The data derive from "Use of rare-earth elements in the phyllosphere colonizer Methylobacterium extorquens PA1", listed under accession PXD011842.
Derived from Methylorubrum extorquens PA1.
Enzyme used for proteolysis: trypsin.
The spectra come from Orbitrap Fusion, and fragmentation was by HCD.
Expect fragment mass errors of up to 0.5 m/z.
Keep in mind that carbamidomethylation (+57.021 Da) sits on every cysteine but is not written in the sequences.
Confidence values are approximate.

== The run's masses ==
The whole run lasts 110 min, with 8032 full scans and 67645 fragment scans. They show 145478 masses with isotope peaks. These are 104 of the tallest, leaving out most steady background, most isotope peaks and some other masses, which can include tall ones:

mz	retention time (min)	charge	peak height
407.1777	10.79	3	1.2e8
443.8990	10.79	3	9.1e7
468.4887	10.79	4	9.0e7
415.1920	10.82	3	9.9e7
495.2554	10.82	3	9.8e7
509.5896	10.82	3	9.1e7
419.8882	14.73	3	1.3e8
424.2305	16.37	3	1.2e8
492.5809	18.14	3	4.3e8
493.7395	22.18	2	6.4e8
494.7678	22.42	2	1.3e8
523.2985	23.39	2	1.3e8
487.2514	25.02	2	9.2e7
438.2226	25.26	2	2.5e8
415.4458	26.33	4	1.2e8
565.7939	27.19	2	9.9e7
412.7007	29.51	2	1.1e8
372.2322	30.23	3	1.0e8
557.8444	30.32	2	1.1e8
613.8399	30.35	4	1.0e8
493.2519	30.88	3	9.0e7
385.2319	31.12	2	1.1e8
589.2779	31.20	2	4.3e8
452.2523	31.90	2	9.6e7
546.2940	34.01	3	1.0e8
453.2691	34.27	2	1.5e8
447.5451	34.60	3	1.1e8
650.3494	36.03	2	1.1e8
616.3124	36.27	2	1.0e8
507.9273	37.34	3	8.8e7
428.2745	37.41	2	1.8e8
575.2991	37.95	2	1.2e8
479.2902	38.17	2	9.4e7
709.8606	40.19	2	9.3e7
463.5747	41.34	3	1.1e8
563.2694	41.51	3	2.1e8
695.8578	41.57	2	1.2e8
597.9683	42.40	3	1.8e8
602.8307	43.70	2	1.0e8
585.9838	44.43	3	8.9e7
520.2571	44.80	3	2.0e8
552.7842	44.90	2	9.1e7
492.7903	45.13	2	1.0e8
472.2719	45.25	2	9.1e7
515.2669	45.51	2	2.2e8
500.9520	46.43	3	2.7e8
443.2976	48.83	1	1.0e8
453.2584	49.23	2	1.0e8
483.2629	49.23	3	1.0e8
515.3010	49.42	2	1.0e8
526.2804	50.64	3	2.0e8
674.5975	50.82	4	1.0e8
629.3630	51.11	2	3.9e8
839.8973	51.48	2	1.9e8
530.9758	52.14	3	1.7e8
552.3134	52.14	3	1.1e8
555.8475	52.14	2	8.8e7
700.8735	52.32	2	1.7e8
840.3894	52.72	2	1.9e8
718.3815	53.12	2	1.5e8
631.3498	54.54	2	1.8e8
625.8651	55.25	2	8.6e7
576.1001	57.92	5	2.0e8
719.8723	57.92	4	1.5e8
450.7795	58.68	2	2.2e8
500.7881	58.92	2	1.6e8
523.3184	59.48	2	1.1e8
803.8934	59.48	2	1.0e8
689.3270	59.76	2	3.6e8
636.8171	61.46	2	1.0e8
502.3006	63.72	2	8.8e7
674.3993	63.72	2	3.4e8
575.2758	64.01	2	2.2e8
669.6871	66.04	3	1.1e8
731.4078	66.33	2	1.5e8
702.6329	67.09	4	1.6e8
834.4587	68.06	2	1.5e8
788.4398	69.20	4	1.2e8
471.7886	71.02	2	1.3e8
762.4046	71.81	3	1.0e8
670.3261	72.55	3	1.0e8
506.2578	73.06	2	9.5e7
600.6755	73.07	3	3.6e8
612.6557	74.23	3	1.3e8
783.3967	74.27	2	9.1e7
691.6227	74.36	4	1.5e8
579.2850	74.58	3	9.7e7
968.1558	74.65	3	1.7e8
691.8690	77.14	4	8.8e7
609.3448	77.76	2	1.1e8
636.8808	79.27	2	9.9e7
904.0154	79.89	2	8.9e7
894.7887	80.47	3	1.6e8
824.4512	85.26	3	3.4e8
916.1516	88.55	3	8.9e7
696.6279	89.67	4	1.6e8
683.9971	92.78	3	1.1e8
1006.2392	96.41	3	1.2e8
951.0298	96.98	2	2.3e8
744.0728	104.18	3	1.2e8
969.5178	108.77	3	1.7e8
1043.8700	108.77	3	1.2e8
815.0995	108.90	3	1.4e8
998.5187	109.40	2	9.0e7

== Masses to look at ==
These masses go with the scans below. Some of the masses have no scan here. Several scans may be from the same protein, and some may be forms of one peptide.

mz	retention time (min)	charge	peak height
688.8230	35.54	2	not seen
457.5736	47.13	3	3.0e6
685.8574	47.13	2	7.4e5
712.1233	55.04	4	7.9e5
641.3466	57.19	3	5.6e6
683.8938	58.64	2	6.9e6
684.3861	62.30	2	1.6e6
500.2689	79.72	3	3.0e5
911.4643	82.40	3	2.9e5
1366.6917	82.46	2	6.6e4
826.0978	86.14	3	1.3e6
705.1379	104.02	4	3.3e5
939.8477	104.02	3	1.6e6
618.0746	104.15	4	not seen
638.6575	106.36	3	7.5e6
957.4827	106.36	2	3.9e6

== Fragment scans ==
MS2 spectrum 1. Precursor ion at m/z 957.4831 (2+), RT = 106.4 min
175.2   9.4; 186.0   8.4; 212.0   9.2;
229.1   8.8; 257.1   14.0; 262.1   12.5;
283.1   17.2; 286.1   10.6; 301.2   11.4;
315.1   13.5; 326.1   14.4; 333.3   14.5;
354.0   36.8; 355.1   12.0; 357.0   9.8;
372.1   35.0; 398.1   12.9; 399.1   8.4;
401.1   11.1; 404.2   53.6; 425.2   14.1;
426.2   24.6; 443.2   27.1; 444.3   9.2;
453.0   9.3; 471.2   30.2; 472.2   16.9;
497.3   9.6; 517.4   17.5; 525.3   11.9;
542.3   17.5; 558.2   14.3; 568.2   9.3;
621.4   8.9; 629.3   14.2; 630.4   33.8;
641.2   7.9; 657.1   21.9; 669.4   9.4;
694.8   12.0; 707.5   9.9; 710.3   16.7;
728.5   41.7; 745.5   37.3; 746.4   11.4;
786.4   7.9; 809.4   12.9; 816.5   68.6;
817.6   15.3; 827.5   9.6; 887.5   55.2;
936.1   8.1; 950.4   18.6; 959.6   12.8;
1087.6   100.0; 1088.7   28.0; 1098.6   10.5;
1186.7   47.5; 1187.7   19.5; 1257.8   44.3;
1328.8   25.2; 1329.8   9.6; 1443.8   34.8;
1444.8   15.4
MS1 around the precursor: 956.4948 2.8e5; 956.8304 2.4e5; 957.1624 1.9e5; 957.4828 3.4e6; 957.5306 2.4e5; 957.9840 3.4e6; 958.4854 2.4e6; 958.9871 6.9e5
Sequences that fit:
* GGAADVDAAVEAAADLLAASR (very strong, 99%)
Protein: Tungsten-containing formylmethanofuran dehydrogenase, subunit B (Mext_1827, A0ABF7PFG9, Methylorubrum extorquens)
Assigned peaks:
175.2: y1 +R
262.1: y2 +S
333.3: y3 +A
404.2: y4 +A
517.4: y5 +L
630.4: y6 +L
745.5: y7 +D
816.5: y8 +A
887.5: y9 +A
1087.6: y11 +EA
1186.7: y12 +V
1257.8: y13 +A
1328.8: y14 +A
1443.8: y15 +D
186.0: b3 +GGA
257.1: b4 +A
372.1: b5 +D
471.2: b6 +V
728.5: b9 +DAA
827.5: b10 +V
1098.6: b13 +EAA
568.2: b7-H2O
710.3: b9-H2O
809.4: b10-H2O
229.1: a4
443.2: a6
629.3: a8 or y13 2+
746.4: y7 isotope
817.6: y8 isotope
1088.7: y11 isotope
1187.7: y12 isotope
1329.8: y14 isotope
1444.8: y15 isotope

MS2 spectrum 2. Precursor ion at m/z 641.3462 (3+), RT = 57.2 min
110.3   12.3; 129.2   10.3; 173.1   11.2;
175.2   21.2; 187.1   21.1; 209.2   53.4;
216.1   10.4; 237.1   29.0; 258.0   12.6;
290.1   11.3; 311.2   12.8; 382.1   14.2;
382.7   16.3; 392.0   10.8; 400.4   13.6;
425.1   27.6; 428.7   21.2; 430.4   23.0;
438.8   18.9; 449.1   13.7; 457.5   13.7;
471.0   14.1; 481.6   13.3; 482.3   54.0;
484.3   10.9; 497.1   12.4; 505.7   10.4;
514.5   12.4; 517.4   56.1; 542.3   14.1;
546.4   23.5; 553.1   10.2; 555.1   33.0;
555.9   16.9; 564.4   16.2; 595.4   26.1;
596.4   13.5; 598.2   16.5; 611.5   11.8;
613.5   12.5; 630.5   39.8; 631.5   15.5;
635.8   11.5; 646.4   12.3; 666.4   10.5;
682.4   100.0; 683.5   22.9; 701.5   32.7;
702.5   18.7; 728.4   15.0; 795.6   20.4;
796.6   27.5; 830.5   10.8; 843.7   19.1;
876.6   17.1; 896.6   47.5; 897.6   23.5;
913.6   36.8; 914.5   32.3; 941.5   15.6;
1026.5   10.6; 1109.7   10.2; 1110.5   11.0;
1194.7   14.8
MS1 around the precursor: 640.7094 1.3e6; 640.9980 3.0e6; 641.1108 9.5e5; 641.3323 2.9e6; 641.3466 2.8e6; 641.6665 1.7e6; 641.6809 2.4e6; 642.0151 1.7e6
Sequences that fit:
* HVAYAADAGGLTISLGHLR (very strong, 99%)
Protein: Tungsten-containing formylmethanofuran dehydrogenase, subunit B (Mext_1827, A0ABF7PFG9, Methylorubrum extorquens)
Assigned peaks:
175.2: y1 +R
482.3: y4 +GHL
595.4: y5 +L
682.4: y6 +S
795.6: y7 +I
896.6: y8 +T
505.7: y9 2+ +L
1194.7: y12 +AGG
598.2: y12 2+
843.7: y17 2+
237.1: b2 +HV
542.3: b5 +AYA
613.5: b6 +A
728.4: b7 +D
400.4: b8 2+ +A
428.7: b9 2+ +G
913.6: b10 +G
457.5: b10 2+
1026.5: b11 +L
564.4: b12 2+ +T
209.2: a2
596.4: y5 isotope
683.5: y6 isotope
897.6: y8 isotope

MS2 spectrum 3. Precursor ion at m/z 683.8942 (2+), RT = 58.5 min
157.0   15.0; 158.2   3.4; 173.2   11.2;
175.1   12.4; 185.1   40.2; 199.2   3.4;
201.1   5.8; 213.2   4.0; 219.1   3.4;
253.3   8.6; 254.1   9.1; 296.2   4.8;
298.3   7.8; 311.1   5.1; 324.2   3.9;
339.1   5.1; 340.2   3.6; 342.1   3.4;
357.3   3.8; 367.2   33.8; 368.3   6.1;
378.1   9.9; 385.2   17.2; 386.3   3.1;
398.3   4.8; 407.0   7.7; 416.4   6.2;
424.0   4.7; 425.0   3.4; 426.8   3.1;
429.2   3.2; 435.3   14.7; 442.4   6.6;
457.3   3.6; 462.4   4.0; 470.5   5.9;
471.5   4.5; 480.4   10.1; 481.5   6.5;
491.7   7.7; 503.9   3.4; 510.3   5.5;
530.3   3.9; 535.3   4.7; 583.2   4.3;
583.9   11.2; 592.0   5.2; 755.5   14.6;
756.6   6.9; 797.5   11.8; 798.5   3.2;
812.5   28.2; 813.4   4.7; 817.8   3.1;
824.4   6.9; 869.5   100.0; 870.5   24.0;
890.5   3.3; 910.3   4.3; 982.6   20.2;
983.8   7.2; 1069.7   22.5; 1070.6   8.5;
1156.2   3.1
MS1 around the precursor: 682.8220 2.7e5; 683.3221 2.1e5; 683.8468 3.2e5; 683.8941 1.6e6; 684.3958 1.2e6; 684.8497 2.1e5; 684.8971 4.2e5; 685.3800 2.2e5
Sequences that fit:
* ALLSLGGPQNGAIR (very strong, 99%)
Protein: Tungsten-containing formylmethanofuran dehydrogenase, subunit B (Mext_1827, A0ABF7PFG9, Methylorubrum extorquens)
Assigned peaks:
175.1: y1 +R
416.4: y4 +GAI
530.3: y5 +N
755.5: y7 +PQ
378.1: y7 2+
812.5: y8 +G
869.5: y9 +G
435.3: y9 2+
982.6: y10 +L
1069.7: y11 +S
535.3: y11 2+
592.0: y12 2+ +L
185.1: b2 +AL
298.3: b3 +L
385.2: b4 +S
398.3: y4-H2O
367.2: b4-H2O
480.4: b5-H2O
357.3: a4
157.0: y1-H2O or a2
386.3: b4 isotope
756.6: y7 isotope
813.4: y8 isotope
870.5: y9 isotope
983.8: y10 isotope
1070.6: y11 isotope

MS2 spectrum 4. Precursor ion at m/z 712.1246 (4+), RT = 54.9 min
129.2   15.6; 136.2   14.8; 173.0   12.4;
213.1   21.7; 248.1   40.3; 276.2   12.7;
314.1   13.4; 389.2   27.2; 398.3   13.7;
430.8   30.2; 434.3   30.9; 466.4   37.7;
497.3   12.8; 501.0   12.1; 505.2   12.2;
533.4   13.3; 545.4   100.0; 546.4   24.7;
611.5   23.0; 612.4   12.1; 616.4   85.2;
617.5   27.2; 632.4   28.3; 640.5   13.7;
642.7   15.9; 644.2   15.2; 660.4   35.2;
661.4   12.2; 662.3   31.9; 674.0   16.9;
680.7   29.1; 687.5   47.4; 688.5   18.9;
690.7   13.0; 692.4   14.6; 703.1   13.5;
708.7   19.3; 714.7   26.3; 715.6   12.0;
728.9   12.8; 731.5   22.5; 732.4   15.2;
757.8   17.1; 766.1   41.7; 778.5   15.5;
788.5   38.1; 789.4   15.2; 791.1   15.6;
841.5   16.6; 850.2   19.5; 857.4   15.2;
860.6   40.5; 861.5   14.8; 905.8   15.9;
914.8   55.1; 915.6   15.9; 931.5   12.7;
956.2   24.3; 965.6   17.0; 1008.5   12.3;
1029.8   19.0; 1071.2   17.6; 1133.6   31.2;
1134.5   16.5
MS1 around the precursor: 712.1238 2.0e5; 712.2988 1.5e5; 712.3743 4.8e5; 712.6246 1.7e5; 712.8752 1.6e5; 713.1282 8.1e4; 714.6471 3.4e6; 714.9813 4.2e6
Sequences that fit:
* RGVIAYAEASDPAKTPAETETAAGVLTR (very strong, 99%)
Protein: Tungsten-containing formylmethanofuran dehydrogenase, subunit B (Mext_1827, A0ABF7PFG9, Methylorubrum extorquens)
Assigned peaks:
276.2: y2 +TR
389.2: y3 +L
545.4: y5 +GV
616.4: y6 +A
687.5: y7 +A
788.5: y8 +T
497.3: b5
660.4: b6 +Y
731.5: b7 +A
860.6: b8 +E
430.8: b8 2+
931.5: b9 +A
466.4: b9 2+
1133.6: b11 +SD
766.1: b15 2+
850.2: b17 2+ +PA
1029.8: b20 2+ +ETE
956.2: b19-H2O 2+
1071.2: b21-H2O 2+
129.2: a1
398.3: a4
632.4: a6
914.8: y18 2+ or b18 2+
136.2: imm. Y
546.4: y5 isotope
617.5: y6 isotope
661.4: b6 isotope
688.5: y7 isotope
789.4: y8 isotope
861.5: b8 isotope
1134.5: b11 isotope

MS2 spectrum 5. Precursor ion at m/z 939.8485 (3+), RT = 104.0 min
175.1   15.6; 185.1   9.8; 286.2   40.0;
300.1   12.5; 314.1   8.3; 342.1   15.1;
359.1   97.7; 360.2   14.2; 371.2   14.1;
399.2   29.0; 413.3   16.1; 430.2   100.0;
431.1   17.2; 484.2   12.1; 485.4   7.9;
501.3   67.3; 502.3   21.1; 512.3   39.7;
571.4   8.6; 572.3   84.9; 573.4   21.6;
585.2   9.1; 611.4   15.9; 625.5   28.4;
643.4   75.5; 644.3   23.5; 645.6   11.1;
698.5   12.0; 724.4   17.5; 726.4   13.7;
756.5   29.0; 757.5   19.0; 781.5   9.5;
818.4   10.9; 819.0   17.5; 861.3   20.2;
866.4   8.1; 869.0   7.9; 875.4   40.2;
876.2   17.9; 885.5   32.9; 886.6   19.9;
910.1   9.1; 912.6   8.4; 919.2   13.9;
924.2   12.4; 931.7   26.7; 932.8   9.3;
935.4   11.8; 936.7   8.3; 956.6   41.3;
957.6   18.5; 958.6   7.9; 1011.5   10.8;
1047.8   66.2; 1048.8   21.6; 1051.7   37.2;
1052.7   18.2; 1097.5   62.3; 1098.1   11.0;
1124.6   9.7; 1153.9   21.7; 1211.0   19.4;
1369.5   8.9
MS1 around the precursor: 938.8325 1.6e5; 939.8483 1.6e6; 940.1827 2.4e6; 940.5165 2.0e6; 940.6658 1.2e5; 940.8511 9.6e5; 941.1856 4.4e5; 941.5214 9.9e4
Sequences that fit:
* ADVILIVGNRPWDGELIAEIAAAAPSR (very strong, 99%)
Protein: Tungsten-containing formylmethanofuran dehydrogenase, subunit B (Mext_1827, A0ABF7PFG9, Methylorubrum extorquens)
Assigned peaks:
175.1: y1 +R
359.1: y3 +PS
430.2: y4 +A
501.3: y5 +A
572.3: y6 +A
643.4: y7 +A
756.5: y8 +I
885.5: y9 +E
956.6: y10 +A
1047.8: y20 2+
1097.5: y21 2+ +V
1153.9: y22 2+ +I
286.2: b3 +ADV
399.2: b4 +I
512.3: b5 +L
625.5: b6 +I
724.4: b7 +V
781.5: b8 +G
1051.7: b10 +NR
818.4: b15 2+
875.4: b16 2+ +L
931.7: b17 2+ +I
371.2: a4
360.2: y3 isotope
431.1: y4 isotope
502.3: y5 isotope
573.4: y6 isotope
644.3: y7 isotope
886.6: y9 isotope
957.6: y10 isotope
1052.7: b10 isotope

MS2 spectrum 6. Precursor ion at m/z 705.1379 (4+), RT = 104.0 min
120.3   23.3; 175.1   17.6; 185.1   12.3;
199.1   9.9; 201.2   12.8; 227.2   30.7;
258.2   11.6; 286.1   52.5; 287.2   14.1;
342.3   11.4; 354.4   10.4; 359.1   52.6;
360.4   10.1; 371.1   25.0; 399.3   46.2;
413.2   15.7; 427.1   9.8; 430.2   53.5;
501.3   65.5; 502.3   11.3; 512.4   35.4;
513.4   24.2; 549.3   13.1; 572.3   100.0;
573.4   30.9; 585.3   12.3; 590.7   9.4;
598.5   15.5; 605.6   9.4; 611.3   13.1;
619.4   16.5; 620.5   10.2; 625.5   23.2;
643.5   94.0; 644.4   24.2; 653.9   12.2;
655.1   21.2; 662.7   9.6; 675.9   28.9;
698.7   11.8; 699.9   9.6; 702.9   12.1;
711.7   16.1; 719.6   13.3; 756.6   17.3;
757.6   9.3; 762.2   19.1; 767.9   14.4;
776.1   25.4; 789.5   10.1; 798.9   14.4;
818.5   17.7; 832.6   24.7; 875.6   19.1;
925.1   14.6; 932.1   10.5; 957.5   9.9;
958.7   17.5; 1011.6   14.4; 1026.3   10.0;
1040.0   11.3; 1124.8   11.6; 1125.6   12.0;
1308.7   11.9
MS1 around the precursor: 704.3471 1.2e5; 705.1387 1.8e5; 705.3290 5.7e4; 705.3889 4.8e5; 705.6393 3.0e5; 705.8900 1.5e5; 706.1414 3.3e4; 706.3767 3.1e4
Same neutral mass as scan 5, in a different charge state and at about the same time. Shared peaks include scan 5's b6, b15 2+, y1, y3, y4, y5, y6 and y7.
Sequences that fit:
* ADVILIVGNRPWDGELIAEIAAAAPSR (very strong, 99%)
Protein: Tungsten-containing formylmethanofuran dehydrogenase, subunit B (Mext_1827, A0ABF7PFG9, Methylorubrum extorquens)
Assigned peaks:
175.1: y1 +R
359.1: y3 +PS
430.2: y4 +A
501.3: y5 +A
572.3: y6 +A
643.5: y7 +A
698.7: y20 3+
286.1: b3 +ADV
399.3: b4 +I
512.4: b5 +L
625.5: b6 +I
818.5: b15 2+
413.2: y4-NH3
675.9: y14-H2O 2+
258.2: a3
502.3: y5 isotope
573.4: y6 isotope
644.4: y7 isotope

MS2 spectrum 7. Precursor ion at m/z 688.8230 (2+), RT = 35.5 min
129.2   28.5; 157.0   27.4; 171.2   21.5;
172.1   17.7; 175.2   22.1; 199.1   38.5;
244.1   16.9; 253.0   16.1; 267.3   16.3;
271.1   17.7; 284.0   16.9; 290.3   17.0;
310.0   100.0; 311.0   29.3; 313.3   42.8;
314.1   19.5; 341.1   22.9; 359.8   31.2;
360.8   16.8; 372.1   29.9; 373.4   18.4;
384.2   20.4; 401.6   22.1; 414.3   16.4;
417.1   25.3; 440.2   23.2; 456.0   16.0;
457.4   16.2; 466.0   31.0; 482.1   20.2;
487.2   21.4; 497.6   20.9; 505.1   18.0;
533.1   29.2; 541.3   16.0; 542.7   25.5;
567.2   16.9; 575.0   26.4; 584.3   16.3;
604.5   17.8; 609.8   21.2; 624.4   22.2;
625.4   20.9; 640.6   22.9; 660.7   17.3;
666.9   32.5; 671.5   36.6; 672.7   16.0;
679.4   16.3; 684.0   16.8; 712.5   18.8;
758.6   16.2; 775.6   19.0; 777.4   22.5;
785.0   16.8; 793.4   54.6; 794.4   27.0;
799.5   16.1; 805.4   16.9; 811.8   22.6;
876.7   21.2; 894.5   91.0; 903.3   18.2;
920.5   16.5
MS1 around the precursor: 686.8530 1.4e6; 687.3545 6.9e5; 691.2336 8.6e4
Sequences that fit: no confident match

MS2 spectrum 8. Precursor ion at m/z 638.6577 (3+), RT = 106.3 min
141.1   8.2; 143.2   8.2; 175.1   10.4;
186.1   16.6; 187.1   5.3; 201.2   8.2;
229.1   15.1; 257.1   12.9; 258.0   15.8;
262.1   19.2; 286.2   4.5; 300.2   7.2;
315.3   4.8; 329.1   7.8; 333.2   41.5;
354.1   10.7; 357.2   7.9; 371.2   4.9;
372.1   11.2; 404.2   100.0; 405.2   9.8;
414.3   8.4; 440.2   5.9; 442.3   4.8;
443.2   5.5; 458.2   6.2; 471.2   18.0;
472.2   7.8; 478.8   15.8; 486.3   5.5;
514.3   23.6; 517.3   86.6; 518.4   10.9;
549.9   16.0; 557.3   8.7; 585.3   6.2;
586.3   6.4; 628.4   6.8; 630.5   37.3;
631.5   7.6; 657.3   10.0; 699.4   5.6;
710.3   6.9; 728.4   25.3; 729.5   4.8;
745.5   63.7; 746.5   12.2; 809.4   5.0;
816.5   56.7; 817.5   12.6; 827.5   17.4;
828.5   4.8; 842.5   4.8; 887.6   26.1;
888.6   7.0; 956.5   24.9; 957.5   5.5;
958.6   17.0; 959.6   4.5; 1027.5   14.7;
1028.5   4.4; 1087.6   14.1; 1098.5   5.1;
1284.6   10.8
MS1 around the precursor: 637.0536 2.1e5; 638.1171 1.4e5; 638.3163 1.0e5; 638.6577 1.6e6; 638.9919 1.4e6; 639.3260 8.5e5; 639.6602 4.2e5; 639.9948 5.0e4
The same neutral mass as scan 1, in a different charge state and at about the same time. Shared peaks include that scan's y3, y4, y5, y6, y7, y8, y9 and y11.
Sequences that fit:
* GGAADVDAAVEAAADLLAASR (very strong, 99%)
Protein: Tungsten-containing formylmethanofuran dehydrogenase, subunit B (Mext_1827, A0ABF7PFG9, Methylorubrum extorquens)
Assigned peaks:
175.1: y1 +R
262.1: y2 +S
333.2: y3 +A
404.2: y4 +A
517.3: y5 +L
630.5: y6 +L
745.5: y7 +D
816.5: y8 +A
887.6: y9 +A
958.6: y10 +A
1087.6: y11 +E
186.1: b3 +GGA
257.1: b4 +A
372.1: b5 +D
471.2: b6 +V
586.3: b7 +D
657.3: b8 +A
728.4: b9 +A
414.3: b10 2+ +V
956.5: b11 +E
478.8: b11 2+
1027.5: b12 +A
514.3: b12 2+
1098.5: b13 +A
549.9: b13 2+
1284.6: b15 +AD
699.4: b16 2+ +L
315.3: y3-H2O
354.1: b5-H2O
710.3: b9-H2O
809.4: b10-H2O
405.2: y4 isotope
472.2: b6 isotope
518.4: y5 isotope
631.5: y6 isotope
729.5: b9 isotope
746.5: y7 isotope
817.5: y8 isotope
888.6: y9 isotope
957.5: b11 isotope
959.6: y10 isotope
1028.5: b12 isotope

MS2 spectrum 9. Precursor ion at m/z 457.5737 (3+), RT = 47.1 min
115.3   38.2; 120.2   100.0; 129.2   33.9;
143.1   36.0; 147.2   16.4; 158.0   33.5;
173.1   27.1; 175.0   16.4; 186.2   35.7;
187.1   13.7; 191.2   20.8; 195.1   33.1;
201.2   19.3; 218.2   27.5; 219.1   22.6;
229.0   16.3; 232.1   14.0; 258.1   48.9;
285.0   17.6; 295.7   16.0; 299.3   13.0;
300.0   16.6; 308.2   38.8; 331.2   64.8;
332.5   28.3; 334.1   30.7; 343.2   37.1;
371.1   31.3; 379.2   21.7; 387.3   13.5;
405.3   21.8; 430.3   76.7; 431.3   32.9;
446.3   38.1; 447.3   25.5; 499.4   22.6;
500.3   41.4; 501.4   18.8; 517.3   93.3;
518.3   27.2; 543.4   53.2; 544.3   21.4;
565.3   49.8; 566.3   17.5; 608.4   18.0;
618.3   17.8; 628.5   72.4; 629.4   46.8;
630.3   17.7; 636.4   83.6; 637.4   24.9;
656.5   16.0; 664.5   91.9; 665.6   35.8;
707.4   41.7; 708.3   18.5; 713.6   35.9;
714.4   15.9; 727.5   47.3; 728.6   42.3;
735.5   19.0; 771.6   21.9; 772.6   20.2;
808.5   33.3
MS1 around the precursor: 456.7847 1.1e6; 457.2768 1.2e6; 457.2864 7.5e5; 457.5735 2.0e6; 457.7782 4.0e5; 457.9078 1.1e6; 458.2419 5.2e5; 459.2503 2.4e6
Sequences that fit:
* GHLAGEAAFADLAK (very strong, 99%)
Protein: Tungsten-containing formylmethanofuran dehydrogenase, subunit B (Mext_1827, A0ABF7PFG9, Methylorubrum extorquens)
Assigned peaks:
147.2: y1 +K
218.2: y2 +A
331.2: y3 +L
446.3: y4 +D
517.3: y5 +A
664.5: y6 +F
735.5: y7 +A
195.1: b2 +GH
308.2: b3 +L
379.2: b4 +A
565.3: b6 +GE
636.4: b7 +A
707.4: b8 +A
201.2: y2-NH3
618.3: b7-H2O
120.2: imm. F
518.3: y5 isotope
566.3: b6 isotope
637.4: b7 isotope
665.6: y6 isotope
708.3: b8 isotope

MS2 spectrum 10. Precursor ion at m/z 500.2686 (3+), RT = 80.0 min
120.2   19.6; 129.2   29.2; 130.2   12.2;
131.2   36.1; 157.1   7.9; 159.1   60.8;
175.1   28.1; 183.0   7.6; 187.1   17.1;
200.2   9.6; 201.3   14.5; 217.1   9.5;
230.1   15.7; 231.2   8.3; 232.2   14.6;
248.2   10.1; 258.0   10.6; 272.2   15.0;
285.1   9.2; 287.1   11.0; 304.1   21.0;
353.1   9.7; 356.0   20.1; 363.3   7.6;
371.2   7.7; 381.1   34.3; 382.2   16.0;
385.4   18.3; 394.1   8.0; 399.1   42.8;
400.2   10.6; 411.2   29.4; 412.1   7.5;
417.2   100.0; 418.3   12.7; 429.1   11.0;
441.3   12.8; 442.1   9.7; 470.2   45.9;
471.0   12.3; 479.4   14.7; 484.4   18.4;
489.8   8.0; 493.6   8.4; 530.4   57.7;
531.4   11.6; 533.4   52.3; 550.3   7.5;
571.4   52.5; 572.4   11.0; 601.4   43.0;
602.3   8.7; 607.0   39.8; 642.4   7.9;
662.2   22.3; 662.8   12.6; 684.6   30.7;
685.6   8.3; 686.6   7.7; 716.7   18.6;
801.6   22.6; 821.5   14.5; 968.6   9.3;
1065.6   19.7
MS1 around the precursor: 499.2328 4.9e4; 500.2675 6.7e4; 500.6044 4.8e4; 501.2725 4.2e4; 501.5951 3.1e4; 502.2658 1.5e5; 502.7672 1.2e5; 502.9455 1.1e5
Sequences that fit:
* SAQFPFHIWLPR (very strong, 99%)
Protein: Monovalent cation/H+ antiporter subunit A (BK022_11100, A0A1S1P0U2, Methylorubrum extorquens)
Assigned peaks:
175.1: y1 +R
272.2: y2 +P
385.4: y3 +L
571.4: y4 +W
684.6: y5 +I
821.5: y6 +H
411.2: y6 2+
968.6: y7 +F
1065.6: y8 +P
533.4: y8 2+
356.0: y8 3+
607.0: y9 2+ +F
287.1: b3 +SAQ
662.8: b11 2+
157.1: y1-H2O
417.2: b4-NH3
131.2: a2
120.2: imm. F
418.3: b4-NH3 isotope
572.4: y4 isotope
685.6: y5 isotope

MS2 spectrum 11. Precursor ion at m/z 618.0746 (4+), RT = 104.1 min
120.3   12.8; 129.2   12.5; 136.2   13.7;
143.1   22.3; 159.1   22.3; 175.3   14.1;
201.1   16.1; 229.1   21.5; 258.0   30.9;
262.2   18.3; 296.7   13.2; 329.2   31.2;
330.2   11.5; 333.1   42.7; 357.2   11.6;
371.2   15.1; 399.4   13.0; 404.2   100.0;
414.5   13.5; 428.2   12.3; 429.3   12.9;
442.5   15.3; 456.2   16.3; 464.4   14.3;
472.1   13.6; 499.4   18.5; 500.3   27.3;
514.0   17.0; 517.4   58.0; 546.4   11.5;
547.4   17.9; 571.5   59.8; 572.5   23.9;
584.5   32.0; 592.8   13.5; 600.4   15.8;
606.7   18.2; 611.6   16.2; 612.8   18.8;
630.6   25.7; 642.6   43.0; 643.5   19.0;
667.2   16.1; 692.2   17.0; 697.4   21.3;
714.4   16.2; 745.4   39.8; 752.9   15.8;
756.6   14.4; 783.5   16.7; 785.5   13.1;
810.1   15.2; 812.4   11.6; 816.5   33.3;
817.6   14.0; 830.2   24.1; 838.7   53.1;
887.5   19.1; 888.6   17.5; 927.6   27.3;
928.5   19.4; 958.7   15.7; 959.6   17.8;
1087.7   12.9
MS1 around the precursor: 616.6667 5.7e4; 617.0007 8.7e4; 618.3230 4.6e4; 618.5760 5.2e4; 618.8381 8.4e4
Compared with scan 1, the neutral mass is about 555.32 Da heavier. Shared peaks include that scan's y2, y3, y4, y5, y7, y8, y9 and y11. Moved by the same mass: scan 1's b4 to 812.4 (b9 here), b5 to 927.6 (b10 here).
Sequences that fit:
* AAWVKGGAADVDAAVEAAADLLAASR (very strong, 99%)
Protein: Tungsten-containing formylmethanofuran dehydrogenase, subunit B (Mext_1827, A0ABF7PFG9, Methylorubrum extorquens)
Assigned peaks:
175.3: y1 +R
262.2: y2 +S
333.1: y3 +A
404.2: y4 +A
517.4: y5 +L
745.4: y7 +DL
816.5: y8 +A
887.5: y9 +A
958.7: y10 +A
1087.7: y11 +E
143.1: b2 +AA
329.2: b3 +W
371.2: b8 2+
812.4: b9 +A
927.6: b10 +D
464.4: b10 2+
514.0: b11 2+ +V
571.5: b12 2+ +D
642.6: b14 2+ +AA
692.2: b15 2+ +V
756.6: b16 2+ +E
500.3: y5-NH3
159.1: imm. W
817.6: y8 isotope
928.5: b10 isotope

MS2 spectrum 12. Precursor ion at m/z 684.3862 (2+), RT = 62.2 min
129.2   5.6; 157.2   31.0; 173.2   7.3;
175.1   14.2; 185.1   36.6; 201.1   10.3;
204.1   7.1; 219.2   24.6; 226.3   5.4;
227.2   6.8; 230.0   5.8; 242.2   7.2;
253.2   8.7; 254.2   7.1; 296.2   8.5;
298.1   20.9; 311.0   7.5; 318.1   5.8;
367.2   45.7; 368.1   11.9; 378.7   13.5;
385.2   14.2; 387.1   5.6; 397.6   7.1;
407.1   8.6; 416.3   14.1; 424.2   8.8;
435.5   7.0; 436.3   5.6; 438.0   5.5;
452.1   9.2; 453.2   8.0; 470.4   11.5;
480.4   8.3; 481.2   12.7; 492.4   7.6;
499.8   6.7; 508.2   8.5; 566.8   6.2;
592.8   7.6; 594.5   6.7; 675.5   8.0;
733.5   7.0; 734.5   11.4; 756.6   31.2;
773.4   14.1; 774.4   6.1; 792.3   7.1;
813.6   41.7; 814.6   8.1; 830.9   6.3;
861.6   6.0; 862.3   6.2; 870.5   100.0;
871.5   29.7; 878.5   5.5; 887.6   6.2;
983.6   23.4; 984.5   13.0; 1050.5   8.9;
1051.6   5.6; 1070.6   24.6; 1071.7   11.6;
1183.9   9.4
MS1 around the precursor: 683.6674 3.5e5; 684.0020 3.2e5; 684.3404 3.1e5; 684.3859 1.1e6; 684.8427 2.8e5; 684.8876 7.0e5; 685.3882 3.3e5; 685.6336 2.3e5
Relative to scan 3, the neutral mass is about 0.98 Da heavier. The peaks in common include that scan's b2, b3, b4, y1 and y4.
Sequences that fit:
* ALLSLGGPQN[Deamidated]GAIR (strong, 95%)
Protein: Tungsten-containing formylmethanofuran dehydrogenase, subunit B (Mext_1827, A0ABF7PFG9, Methylorubrum extorquens)
Assigned peaks:
175.1: y1 +R
416.3: y4 +GAI
756.6: y7 +PQN[Deamidated]
378.7: y7 2+
813.6: y8 +G
407.1: y8 2+
870.5: y9 +G
983.6: y10 +L
492.4: y10 2+
1070.6: y11 +S
1183.9: y12 +L
185.1: b2 +AL
298.1: b3 +L
385.2: b4 +S
367.2: b4-H2O
480.4: b5-H2O
594.5: b7-H2O
157.2: a2
470.4: a5
675.5: prec-H2O 2+
368.1: b4-H2O isotope
814.6: y8 isotope
871.5: y9 isotope
984.5: y10 isotope
1071.7: y11 isotope

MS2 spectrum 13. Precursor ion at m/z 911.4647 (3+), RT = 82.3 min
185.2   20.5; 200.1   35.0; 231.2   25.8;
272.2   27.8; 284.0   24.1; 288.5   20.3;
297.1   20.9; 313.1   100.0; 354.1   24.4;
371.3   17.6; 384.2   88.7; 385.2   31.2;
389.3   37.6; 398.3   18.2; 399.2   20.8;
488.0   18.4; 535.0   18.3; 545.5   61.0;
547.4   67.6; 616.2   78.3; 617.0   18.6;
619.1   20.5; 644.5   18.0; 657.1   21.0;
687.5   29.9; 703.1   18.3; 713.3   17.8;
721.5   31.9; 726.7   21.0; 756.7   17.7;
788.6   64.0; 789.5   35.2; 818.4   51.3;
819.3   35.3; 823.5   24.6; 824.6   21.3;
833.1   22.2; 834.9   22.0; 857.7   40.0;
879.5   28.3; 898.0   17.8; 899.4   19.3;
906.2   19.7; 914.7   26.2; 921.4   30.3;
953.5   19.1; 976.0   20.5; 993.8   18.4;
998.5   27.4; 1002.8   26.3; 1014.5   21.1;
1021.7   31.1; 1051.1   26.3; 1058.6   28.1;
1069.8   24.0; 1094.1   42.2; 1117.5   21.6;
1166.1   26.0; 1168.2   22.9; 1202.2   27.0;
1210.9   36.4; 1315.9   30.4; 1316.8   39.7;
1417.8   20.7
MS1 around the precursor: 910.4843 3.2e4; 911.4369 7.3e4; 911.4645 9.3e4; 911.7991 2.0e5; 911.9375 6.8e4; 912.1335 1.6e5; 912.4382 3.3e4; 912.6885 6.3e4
Against scan 4, this peptide measures about 113.10 Da lighter. Recurring here: that scan's y3, y5, y6, y7 and y8. Moved by the same mass: scan 4's b5 to 384.2 (b4 here), b6 to 547.4 (b5 here), b9 to 818.4 (b8 here).
Sequences that fit:
* [Carbamyl]-GVIAYAEASDPAKTPAETETAAGVLTR (strong, 90%)
Protein: Tungsten-containing formylmethanofuran dehydrogenase, subunit B (Mext_1827, A0ABF7PFG9, Methylorubrum extorquens)
Assigned peaks:
389.3: y3 +LTR
545.5: y5 +GV
616.2: y6 +A
687.5: y7 +A
788.6: y8 +T
1315.9: y13
914.7: y18 2+
993.8: y20 2+ +AS
1210.9: y24 2+
1316.8: y26 2+ +VI
200.1: b2 +[Carbamyl]-GV
313.1: b3 +I
384.2: b4 +A
547.4: b5 +Y
818.4: b8 +AEA
1117.5: b11 +SDP
1417.8: b14 +AKT
371.3: y3-H2O
1166.1: y23-H2O 2+
1014.5: b20-H2O 2+
899.4: b18-H2O 2+ or y9-H2O
385.2: b4 isotope
789.5: y8 isotope

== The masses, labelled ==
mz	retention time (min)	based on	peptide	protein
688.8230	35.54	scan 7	unknown	-
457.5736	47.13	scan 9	GHLAGEAAFADLAK	Tungsten-containing formylmethanofuran dehydrogenase, subunit B (A0ABF7PFG9)
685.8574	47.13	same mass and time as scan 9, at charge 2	GHLAGEAAFADLAK	Tungsten-containing formylmethanofuran dehydrogenase, subunit B (A0ABF7PFG9)
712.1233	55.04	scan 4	RGVIAYAEASDPAKTPAETETAAGVLTR	Tungsten-containing formylmethanofuran dehydrogenase, subunit B (A0ABF7PFG9)
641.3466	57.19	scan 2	HVAYAADAGGLTISLGHLR	Tungsten-containing formylmethanofuran dehydrogenase, subunit B (A0ABF7PFG9)
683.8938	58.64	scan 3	ALLSLGGPQNGAIR	Tungsten-containing formylmethanofuran dehydrogenase, subunit B (A0ABF7PFG9)
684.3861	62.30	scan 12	ALLSLGGPQN[Deamidated]GAIR	Tungsten-containing formylmethanofuran dehydrogenase, subunit B (A0ABF7PFG9)
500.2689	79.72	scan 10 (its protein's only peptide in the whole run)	SAQFPFHIWLPR	Monovalent cation/H+ antiporter subunit A (A0A1S1P0U2) (rests on one peptide)
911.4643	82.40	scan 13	[Carbamyl]-GVIAYAEASDPAKTPAETETAAGVLTR	Tungsten-containing formylmethanofuran dehydrogenase, subunit B (A0ABF7PFG9)
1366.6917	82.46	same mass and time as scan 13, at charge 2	[Carbamyl]-GVIAYAEASDPAKTPAETETAAGVLTR	Tungsten-containing formylmethanofuran dehydrogenase, subunit B (A0ABF7PFG9)
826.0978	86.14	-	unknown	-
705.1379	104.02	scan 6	ADVILIVGNRPWDGELIAEIAAAAPSR	Tungsten-containing formylmethanofuran dehydrogenase, subunit B (A0ABF7PFG9)
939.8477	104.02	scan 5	ADVILIVGNRPWDGELIAEIAAAAPSR	Tungsten-containing formylmethanofuran dehydrogenase, subunit B (A0ABF7PFG9)
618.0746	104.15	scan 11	AAWVKGGAADVDAAVEAAADLLAASR	Tungsten-containing formylmethanofuran dehydrogenase, subunit B (A0ABF7PFG9)
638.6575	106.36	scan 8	GGAADVDAAVEAAADLLAASR	Tungsten-containing formylmethanofuran dehydrogenase, subunit B (A0ABF7PFG9)
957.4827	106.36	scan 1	GGAADVDAAVEAAADLLAASR	Tungsten-containing formylmethanofuran dehydrogenase, subunit B (A0ABF7PFG9)

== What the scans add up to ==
- Scans 1, 2, 3, 4, 5, 6, 8, 9, 11, 12 and 13: 8 peptides of Tungsten-containing formylmethanofuran dehydrogenase, subunit B (Mext_1827, A0ABF7PFG9, Methylorubrum extorquens). These scans cover residues 2-27, 87-113, 122-154, 159-172 and 323-350 of its 362 residues.